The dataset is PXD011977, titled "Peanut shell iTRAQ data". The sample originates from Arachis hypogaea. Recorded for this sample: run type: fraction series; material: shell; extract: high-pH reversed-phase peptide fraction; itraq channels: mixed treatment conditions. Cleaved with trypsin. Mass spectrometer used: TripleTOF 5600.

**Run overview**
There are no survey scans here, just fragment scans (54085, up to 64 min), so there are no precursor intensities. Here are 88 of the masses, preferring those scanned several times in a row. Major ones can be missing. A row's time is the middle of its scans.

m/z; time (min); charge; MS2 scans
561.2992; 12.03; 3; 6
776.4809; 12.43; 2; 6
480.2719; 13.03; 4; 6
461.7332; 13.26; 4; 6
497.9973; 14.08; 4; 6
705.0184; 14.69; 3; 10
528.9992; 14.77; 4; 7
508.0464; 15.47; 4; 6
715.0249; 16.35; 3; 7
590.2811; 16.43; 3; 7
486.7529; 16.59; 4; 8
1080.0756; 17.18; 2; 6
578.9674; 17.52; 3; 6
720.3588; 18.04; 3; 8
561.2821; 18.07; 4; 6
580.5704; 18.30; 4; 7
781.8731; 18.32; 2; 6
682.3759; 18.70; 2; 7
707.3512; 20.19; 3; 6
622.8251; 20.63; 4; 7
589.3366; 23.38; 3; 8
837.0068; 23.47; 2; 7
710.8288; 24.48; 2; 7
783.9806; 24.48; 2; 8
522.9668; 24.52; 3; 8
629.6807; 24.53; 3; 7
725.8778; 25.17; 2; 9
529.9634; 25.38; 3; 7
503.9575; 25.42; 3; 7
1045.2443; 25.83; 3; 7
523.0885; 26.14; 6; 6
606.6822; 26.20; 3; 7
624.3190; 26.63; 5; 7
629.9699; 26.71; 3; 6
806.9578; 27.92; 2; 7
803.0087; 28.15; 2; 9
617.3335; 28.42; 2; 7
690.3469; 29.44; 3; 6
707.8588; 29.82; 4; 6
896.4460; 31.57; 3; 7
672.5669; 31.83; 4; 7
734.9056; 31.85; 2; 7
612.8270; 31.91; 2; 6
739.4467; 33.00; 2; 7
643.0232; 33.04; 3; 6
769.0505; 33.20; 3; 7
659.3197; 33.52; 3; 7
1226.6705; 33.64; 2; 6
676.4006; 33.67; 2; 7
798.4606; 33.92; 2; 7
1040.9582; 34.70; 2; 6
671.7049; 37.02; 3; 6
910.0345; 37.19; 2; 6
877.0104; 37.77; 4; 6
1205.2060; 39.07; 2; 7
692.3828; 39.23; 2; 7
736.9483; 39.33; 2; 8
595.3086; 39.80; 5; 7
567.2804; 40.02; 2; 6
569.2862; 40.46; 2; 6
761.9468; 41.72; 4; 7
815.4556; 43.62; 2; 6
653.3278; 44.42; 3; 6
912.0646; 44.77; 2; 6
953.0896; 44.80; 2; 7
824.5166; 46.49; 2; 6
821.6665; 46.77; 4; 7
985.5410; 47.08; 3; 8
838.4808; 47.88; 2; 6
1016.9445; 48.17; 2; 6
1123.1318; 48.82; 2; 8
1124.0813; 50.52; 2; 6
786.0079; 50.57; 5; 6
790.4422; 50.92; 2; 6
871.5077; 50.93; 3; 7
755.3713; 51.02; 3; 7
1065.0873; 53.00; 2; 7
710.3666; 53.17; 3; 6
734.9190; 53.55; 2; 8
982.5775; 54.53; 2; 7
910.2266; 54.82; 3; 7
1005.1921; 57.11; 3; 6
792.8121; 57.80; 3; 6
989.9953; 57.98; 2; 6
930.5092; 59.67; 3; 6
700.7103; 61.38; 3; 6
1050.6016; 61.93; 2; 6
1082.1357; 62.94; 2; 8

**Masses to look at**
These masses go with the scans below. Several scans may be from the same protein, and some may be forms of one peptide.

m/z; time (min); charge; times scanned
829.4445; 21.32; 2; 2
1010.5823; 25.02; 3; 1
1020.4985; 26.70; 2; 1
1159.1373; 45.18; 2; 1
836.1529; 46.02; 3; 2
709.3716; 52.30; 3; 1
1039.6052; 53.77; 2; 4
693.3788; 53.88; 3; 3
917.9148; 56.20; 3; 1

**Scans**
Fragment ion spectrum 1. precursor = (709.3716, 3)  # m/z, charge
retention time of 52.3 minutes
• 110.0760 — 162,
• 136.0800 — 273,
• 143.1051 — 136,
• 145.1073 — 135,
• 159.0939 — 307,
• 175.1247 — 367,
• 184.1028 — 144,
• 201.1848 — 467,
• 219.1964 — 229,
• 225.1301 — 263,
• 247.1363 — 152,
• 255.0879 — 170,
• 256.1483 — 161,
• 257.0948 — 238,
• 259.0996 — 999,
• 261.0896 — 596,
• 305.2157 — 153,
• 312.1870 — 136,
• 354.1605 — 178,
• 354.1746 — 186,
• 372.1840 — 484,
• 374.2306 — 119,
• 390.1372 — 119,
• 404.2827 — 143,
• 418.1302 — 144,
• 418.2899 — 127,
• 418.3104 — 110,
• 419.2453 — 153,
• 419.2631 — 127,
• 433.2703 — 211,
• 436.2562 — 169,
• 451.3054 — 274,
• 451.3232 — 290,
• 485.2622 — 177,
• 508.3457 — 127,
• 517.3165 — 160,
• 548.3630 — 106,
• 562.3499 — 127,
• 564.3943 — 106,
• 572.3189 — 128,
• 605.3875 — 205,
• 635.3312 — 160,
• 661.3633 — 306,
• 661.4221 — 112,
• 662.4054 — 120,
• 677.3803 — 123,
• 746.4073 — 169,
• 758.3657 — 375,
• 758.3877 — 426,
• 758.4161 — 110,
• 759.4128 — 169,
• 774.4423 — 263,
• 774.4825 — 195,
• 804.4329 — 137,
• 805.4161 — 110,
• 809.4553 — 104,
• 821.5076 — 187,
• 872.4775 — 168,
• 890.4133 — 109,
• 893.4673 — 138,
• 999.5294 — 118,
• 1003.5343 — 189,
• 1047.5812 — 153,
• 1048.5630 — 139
Suggested sequence: (itraq8)-MLQAALDWAC(cam)GPGK(itraq8) [90%]
Source protein: glucan endo-1,3-beta-D-glucosidase (Ahy_A03g010816, A0A445DNL0)
Peak annotations: 159.0939 = imm W, 436.2562 = b1, 451.3232 = y1, 508.3457 = y2, 605.3875 = y3, 662.4054 = y4, 805.4161 = y5-NH3, 893.4673 = y6, 1047.5812 = b7

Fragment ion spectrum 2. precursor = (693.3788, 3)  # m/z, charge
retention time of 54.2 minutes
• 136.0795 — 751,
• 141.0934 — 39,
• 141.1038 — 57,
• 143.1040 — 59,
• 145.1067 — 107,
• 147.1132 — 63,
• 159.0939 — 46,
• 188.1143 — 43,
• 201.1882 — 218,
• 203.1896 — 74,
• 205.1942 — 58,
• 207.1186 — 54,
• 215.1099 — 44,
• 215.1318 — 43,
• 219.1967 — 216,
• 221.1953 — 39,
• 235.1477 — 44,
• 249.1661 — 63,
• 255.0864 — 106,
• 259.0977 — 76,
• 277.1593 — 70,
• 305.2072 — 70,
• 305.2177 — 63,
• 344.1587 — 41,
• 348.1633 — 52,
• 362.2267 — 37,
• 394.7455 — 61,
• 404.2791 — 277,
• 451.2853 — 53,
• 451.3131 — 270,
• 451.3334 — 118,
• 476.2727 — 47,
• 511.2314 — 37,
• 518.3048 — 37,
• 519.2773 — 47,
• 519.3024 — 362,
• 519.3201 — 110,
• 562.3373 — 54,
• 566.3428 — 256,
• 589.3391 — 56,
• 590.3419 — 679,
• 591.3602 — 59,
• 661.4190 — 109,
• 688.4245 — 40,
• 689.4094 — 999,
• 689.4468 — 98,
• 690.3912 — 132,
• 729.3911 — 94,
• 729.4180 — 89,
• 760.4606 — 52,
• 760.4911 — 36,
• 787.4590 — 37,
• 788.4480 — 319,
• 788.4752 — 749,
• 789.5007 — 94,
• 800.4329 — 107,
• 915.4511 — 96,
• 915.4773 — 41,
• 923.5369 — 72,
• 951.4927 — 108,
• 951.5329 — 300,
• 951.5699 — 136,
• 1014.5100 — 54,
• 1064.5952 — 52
Suggested sequence: (itraq8)-VDAVVYLVDAYDK(itraq8) [99%]
Source protein: small monomeric GTPase (Ahy_Scaffold6g108141, A0A444WPT5)
Peak annotations: 404.2791 = b1, 451.3131 = y1, 519.3024 = b2, 562.3373 = a3, 566.3428 = y2, 590.3419 = b3, 661.4190 = a4, 689.4094 = b4, 729.4180 = y3, 788.4752 = b5, 800.4329 = y4, 915.4773 = y5, 951.5329 = b6

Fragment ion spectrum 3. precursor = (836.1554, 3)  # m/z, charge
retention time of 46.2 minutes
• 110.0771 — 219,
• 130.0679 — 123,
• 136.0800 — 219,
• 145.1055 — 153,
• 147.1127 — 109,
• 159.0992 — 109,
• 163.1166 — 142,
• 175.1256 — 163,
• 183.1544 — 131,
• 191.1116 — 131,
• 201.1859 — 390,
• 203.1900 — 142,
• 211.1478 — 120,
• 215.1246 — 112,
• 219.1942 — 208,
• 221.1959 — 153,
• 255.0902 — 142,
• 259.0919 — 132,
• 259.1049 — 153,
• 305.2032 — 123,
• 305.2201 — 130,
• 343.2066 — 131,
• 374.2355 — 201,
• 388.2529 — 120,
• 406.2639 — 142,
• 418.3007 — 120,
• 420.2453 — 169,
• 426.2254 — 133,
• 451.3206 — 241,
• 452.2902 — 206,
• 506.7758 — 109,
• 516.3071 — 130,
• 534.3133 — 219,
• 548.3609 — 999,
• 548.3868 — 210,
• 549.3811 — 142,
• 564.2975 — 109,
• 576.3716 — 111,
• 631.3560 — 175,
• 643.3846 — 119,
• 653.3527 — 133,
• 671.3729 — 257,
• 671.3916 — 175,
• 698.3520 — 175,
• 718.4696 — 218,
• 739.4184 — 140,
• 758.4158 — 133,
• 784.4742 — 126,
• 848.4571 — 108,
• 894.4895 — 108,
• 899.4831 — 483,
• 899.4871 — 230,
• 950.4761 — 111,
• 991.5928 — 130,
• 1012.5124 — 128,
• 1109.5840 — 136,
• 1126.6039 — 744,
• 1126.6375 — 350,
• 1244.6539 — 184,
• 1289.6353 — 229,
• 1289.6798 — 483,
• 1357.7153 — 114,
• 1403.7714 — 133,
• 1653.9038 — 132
Suggested sequence: (itraq8)-TQHLDLNYLLSSVGLPK(itraq8) [99%]
Source protein: glutamate synthase (ferredoxin) (Ahy_B06g080360, A0A444YHX7)
Peak annotations: 406.2639 = b1, 451.3206 = y1, 506.7758 = b6 2+, 516.3071 = b2-H2O, 534.3133 = b2, 548.3609 = y2, 643.3846 = a3, 653.3527 = b3-H2O, 671.3729 = b3, 718.4696 = y4, 739.4184 = y11-NH3 2+, 758.4158 = b10 2+, 784.4742 = b4, 899.4871 = b5, 991.5928 = y7, 1109.5840 = b7-NH3, 1126.6039 = b7, 1289.6798 = b8

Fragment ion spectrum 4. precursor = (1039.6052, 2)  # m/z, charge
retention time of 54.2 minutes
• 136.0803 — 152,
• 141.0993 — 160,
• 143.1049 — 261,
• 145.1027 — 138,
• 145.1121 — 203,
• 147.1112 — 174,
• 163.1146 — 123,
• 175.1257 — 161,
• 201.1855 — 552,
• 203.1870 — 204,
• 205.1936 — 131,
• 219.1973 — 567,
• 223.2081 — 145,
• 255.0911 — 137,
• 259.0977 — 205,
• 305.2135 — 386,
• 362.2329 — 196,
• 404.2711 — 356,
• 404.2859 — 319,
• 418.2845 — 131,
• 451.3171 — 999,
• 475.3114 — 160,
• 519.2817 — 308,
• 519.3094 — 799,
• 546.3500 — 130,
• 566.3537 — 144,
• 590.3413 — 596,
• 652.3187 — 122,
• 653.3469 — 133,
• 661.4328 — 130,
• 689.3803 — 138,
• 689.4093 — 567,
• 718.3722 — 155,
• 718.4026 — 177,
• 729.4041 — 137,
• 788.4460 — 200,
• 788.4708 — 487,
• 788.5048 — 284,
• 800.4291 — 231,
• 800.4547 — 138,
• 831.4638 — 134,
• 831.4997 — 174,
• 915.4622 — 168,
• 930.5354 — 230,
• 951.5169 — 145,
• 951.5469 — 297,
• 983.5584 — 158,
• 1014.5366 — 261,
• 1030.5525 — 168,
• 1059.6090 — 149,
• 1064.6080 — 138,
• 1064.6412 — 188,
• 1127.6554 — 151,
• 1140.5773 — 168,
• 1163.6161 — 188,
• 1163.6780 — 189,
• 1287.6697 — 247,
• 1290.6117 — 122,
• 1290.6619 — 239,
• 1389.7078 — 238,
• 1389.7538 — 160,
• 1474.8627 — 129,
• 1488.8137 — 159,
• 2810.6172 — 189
The same neutral mass as scan 2, in a different charge state and at about the same time. Shared peaks include that scan's b3, b4, b5, b6, y1, y2, y3 and y5.
Suggested sequence: (itraq8)-VDAVVYLVDAYDK(itraq8) [99%]
Source protein: small monomeric GTPase (Ahy_Scaffold6g108141, A0A444WPT5)
Peak annotations: 305.2135 = intact tag, 404.2859 = b1, 451.3171 = y1, 519.3094 = b2, 566.3537 = y2, 590.3413 = b3, 689.4093 = b4, 729.4041 = y3, 788.4708 = b5, 800.4547 = y4, 915.4622 = y5, 951.5469 = b6, 1014.5366 = y6, 1064.6412 = b7, 1163.6780 = b8, 1389.7538 = y9, 1488.8137 = y10

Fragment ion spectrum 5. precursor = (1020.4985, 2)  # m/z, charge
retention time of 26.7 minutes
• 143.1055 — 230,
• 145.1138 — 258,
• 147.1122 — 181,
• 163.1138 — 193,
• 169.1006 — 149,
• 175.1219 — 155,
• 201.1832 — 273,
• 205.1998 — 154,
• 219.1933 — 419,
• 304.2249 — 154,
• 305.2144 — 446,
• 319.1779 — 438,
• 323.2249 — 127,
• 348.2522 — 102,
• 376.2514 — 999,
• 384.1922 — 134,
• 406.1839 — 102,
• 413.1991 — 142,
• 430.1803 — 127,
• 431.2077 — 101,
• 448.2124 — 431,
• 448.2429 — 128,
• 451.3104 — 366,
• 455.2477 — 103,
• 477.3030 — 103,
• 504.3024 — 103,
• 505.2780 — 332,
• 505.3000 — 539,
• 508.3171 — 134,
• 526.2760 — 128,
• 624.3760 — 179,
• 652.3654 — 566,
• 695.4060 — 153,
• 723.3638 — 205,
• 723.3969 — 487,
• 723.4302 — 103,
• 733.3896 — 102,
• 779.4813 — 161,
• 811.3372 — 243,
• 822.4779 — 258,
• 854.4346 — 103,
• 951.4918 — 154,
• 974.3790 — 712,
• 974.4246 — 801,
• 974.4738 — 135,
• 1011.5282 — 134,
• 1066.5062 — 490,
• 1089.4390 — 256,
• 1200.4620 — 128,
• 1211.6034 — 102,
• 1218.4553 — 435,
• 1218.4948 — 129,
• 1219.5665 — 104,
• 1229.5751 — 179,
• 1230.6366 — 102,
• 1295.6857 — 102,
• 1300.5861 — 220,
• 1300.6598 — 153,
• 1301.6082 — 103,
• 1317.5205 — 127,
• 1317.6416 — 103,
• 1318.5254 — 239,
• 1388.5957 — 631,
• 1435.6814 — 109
Suggested sequence: (itraq8)-AEFAVEDYAYEEGSR [99%]
Source protein: DEAD-box ATP-dependent RNA helicase (Ahy_B07g088496, A0A444YEL8)
Peak annotations: 175.1219 = y1, 305.2144 = intact tag, 319.1779 = y3, 348.2522 = a1, 376.2514 = b1, 406.1839 = y7 2+, 448.2124 = y4, 477.3030 = a2, 505.3000 = b2, 624.3760 = a3, 652.3654 = b3, 695.4060 = a4, 723.3969 = b4, 822.4779 = b5, 951.4918 = b6, 974.4246 = y8, 1089.4390 = y9, 1200.4620 = y10-H2O, 1211.6034 = b8-H2O, 1218.4948 = y10, 1229.5751 = b8, 1300.6598 = b9, 1388.5957 = y12

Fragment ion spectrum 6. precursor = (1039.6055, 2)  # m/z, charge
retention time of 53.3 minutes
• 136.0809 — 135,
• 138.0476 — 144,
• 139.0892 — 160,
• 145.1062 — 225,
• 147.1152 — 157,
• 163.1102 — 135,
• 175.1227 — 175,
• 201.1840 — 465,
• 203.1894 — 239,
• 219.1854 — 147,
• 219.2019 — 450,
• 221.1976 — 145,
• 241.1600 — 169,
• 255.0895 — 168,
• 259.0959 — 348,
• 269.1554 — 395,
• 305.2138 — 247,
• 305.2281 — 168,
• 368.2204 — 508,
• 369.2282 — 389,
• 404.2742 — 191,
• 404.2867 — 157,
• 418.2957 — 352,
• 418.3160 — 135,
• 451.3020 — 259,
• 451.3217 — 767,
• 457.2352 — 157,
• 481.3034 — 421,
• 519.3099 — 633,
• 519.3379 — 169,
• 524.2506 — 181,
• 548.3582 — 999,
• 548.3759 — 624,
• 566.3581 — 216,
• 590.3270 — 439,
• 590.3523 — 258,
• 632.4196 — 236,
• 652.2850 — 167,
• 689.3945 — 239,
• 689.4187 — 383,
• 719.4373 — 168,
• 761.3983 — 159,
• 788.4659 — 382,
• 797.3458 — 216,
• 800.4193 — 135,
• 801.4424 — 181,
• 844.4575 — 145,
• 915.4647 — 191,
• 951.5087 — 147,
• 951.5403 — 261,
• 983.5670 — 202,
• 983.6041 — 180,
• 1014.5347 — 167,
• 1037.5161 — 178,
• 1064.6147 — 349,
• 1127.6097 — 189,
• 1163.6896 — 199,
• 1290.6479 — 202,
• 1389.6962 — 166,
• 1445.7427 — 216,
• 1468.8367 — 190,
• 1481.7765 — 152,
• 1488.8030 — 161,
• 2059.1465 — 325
The same precursor as scan 4. Shared peaks include that scan's b4, b5, b6, b8, y1, y5, y6 and y10.
Suggested sequence: (itraq8)-VDAVVYLVDAYDK(itraq8) [99%]
Source protein: small monomeric GTPase (Ahy_Scaffold6g108141, A0A444WPT5)
Peak annotations: 404.2867 = b1, 451.3217 = y1, 519.3099 = b2, 590.3523 = b3, 689.4187 = b4, 788.4659 = b5, 915.4647 = y5, 951.5403 = b6, 1014.5347 = y6, 1064.6147 = b7, 1127.6097 = y7, 1163.6896 = b8, 1488.8030 = y10

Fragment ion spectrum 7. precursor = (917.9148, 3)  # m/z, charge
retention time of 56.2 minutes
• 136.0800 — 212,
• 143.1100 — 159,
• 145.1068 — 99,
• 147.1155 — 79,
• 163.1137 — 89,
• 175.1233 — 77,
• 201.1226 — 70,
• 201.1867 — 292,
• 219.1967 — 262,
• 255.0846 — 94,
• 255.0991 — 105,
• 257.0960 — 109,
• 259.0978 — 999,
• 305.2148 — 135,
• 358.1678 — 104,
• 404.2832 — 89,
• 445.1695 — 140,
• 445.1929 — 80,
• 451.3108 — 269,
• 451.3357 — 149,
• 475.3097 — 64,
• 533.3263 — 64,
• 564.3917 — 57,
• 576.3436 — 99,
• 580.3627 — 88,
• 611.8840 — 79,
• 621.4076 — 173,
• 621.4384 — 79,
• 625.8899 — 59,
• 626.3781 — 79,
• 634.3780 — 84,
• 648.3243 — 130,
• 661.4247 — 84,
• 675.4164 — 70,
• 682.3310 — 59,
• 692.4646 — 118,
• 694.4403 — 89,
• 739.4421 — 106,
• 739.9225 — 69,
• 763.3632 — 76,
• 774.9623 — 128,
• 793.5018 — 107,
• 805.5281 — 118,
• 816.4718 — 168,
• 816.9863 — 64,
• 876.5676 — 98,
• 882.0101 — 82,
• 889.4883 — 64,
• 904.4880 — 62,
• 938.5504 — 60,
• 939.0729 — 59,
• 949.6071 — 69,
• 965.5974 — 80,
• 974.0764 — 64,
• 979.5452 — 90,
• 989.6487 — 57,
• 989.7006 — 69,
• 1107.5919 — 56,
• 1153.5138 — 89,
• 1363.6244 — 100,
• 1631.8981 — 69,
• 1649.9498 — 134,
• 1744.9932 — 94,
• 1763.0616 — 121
Suggested sequence: (itraq8)-K(itraq8)LN(deam)EGVVQATLLALAGLK(itraq8) [95%]
Source protein: Porphobilinogen deaminase, chloroplastic (Ahy_B05g078829, A0A444Z848)
Peak annotations: 451.3108 = y1, 564.3917 = y2, 576.3436 = b5 2+, 621.4076 = y3, 625.8899 = b6 2+, 675.4164 = b7 2+, 692.4646 = y4, 739.4421 = b8 2+, 774.9623 = b9 2+, 805.5281 = y5, 816.4718 = b10-H2O 2+, 816.9863 = b10-NH3 2+, 876.5676 = y6, 882.0101 = b11 2+, 938.5504 = b12 2+, 974.0764 = b13 2+, 989.6487 = y7, 1649.9498 = b10, 1763.0616 = b11

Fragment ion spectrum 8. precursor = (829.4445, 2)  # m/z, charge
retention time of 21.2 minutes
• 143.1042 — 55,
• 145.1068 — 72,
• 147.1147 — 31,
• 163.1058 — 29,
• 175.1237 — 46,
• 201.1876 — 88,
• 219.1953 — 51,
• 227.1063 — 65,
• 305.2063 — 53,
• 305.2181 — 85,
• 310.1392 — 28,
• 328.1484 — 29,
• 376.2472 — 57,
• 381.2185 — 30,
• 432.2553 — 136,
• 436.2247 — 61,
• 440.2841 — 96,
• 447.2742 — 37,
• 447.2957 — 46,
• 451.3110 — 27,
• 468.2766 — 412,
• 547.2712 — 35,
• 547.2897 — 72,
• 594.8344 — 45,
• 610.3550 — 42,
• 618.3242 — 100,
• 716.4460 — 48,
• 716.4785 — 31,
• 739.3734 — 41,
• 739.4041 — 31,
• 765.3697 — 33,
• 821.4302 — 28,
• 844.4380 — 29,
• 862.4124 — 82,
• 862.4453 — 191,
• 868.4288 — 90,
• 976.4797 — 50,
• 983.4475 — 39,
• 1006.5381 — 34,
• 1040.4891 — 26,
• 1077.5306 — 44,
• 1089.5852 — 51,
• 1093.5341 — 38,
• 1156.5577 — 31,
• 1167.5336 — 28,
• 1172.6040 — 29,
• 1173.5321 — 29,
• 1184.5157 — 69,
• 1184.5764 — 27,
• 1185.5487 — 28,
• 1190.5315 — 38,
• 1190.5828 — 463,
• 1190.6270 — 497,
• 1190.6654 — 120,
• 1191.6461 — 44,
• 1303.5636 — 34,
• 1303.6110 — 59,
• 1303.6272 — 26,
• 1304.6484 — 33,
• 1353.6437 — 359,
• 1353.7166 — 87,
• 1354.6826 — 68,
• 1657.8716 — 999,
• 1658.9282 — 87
Suggested sequence: (itraq8)-YPSLTVQENFR [90%]
Source protein: a variant or close relative of Porphobilinogen deaminase, chloroplastic (Ahy_B05g078829, A0A444Z848)
Peak annotations: 440.2841 = a1, 468.2766 = b1, 547.2712 = y4-H2O, 547.2897 = y9 2+, 1006.5381 = y8, 1172.6040 = y10-H2O, 1190.6270 = y10

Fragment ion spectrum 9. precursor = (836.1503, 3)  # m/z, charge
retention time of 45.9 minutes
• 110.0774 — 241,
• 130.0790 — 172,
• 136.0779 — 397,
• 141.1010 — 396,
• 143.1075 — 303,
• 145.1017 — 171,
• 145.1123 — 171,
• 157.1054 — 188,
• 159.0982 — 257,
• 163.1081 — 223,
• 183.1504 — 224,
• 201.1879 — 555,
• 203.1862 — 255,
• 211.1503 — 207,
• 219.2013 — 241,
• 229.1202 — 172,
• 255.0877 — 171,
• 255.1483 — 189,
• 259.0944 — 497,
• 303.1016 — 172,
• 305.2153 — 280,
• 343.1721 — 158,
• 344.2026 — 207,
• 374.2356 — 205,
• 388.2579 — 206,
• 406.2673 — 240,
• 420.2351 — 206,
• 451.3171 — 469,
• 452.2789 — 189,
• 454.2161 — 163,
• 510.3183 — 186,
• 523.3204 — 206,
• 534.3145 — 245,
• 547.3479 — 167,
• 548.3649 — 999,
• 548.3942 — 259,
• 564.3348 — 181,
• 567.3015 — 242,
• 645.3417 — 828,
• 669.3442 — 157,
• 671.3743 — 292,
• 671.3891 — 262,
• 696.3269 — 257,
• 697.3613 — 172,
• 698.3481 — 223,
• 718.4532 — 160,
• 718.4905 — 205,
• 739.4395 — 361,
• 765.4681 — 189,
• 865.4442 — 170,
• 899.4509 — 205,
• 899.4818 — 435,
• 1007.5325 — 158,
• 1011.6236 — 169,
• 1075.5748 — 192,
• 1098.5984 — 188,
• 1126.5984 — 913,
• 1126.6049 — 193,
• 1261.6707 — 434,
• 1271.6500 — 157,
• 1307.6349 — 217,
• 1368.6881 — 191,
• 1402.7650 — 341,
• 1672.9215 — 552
The same precursor as scan 3 and at about the same time. Recurring here: that scan's b1, b2, b3, b5, b7, y1 and y2.
Suggested sequence: (itraq8)-TQHLDLNYLLSSVGLPK(itraq8) [99%]
Source protein: glutamate synthase (ferredoxin) (Ahy_B06g080360, A0A444YHX7)
Peak annotations: 136.0779 = imm Y, 406.2673 = b1, 451.3171 = y1, 534.3145 = b2, 548.3649 = y2, 645.3417 = b8 2+, 671.3743 = b3, 718.4905 = y4, 739.4395 = y11-NH3 2+, 899.4818 = b5, 1126.6049 = b7, 1271.6500 = b8-H2O, 1402.7650 = b9

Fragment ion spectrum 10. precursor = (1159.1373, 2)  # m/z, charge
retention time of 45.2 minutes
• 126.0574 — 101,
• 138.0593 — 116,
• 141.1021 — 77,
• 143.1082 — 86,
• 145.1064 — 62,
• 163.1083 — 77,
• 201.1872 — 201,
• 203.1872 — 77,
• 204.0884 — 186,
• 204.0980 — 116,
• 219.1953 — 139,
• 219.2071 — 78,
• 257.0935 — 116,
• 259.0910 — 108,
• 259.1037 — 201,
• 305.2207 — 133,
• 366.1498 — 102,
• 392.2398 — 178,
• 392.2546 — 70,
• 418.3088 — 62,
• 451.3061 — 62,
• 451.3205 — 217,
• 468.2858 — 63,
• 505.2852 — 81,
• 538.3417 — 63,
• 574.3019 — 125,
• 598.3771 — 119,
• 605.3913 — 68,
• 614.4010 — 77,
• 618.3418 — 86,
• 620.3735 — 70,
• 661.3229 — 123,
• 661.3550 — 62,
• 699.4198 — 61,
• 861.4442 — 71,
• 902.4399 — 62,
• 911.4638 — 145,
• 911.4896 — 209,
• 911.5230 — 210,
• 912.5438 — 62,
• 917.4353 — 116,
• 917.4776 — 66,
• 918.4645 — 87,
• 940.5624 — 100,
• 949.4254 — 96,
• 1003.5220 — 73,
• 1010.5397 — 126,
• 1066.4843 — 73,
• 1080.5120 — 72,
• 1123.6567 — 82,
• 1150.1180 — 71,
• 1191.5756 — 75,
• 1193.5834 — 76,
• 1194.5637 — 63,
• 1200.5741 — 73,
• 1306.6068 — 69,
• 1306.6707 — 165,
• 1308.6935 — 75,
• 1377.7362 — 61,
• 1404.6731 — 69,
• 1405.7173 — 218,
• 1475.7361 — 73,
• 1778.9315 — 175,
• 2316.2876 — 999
Suggested sequence: (itraq8)-SPEEAMMILVPEAYK(itraq8) isolated at M+1 [99%]
Source protein: glutamate synthase (ferredoxin) (Ahy_B06g080360, A0A444YHX7)
Peak annotations: 392.2398 = b1, 451.3205 = y1, 618.3418 = b3, 911.5230 = y5, 1080.5120 = b7, 1123.6567 = y7, 1150.1180 = prec-NH3 2+, 1193.5834 = b8, 1306.6707 = b9, 1377.7362 = a10, 1405.7173 = b10

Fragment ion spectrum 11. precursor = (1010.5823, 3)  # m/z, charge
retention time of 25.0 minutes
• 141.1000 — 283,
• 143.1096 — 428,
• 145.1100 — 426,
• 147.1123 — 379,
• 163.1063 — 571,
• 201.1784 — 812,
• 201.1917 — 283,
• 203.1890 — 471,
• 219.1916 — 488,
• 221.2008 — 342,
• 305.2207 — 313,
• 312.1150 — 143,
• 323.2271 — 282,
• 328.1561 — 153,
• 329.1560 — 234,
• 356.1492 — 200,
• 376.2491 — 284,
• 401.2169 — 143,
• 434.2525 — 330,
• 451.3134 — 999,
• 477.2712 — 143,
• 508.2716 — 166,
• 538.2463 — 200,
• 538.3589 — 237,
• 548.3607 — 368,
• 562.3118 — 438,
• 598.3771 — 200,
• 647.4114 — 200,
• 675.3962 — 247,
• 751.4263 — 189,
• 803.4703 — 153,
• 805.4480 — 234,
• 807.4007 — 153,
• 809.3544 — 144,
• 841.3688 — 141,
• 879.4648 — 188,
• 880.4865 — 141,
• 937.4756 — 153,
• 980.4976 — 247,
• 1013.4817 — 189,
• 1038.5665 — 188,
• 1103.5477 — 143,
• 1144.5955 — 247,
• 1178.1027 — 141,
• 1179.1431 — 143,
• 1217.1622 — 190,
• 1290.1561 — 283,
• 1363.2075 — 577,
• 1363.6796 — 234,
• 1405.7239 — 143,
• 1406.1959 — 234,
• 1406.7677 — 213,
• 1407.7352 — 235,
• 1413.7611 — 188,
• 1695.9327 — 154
Suggested sequence: (itraq8)-EQLGFHQLRPLPPEEAGVEFK(itraq8) [90%]
Source protein: Agenet domain-containing protein (Ahy_A09g044947, A0A445BL74)
Peak annotations: 434.2525 = b1, 451.3134 = y1, 562.3118 = b2, 598.3771 = y2, 647.4114 = a3, 675.3962 = b3, 751.4263 = y11-H2O 2+, 803.4703 = b11-H2O 2+, 879.4648 = b5, 1038.5665 = b15 2+, 1144.5955 = b7, 1290.1561 = b20 2+, 1406.7677 = y10, 1413.7611 = b9

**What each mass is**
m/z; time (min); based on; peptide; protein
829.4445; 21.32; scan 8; (itraq8)-YPSLTVQENFR; a variant or close relative of Porphobilinogen deaminase, chloroplastic (A0A444Z848)
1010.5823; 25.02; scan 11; (itraq8)-EQLGFHQLRPLPPEEAGVEFK(itraq8); Agenet domain-containing protein (A0A445BL74)
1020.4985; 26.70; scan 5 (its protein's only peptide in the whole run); (itraq8)-AEFAVEDYAYEEGSR; DEAD-box ATP-dependent RNA helicase (A0A444YEL8) (rests on one peptide)
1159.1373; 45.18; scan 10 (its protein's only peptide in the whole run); (itraq8)-SPEEAMMILVPEAYK(itraq8) isolated at M+1; glutamate synthase (ferredoxin) (A0A444YHX7) (rests on one peptide)
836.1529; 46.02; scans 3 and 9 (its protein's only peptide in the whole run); (itraq8)-TQHLDLNYLLSSVGLPK(itraq8); glutamate synthase (ferredoxin) (A0A444YHX7) (rests on one peptide)
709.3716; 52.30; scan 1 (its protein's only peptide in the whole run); (itraq8)-MLQAALDWAC(cam)GPGK(itraq8); glucan endo-1,3-beta-D-glucosidase (A0A445DNL0) (rests on one peptide)
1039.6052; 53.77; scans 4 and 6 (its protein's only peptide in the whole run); (itraq8)-VDAVVYLVDAYDK(itraq8); small monomeric GTPase (A0A444WPT5) (rests on one peptide)
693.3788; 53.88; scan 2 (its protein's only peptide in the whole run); (itraq8)-VDAVVYLVDAYDK(itraq8); small monomeric GTPase (A0A444WPT5) (rests on one peptide)
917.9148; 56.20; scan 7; (itraq8)-K(itraq8)LN(deam)EGVVQATLLALAGLK(itraq8); Porphobilinogen deaminase, chloroplastic (A0A444Z848)

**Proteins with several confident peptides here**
- Scans 3, 9 and 10: 2 peptides of glutamate synthase (ferredoxin) (Ahy_B06g080360, A0A444YHX7). These scans cover residues 399-413 and 1350-1366 of its 1661 residues.
- Scans 7 and 8: 2 peptides of Porphobilinogen deaminase, chloroplastic (Ahy_B05g078829, A0A444Z848) or of its close relatives.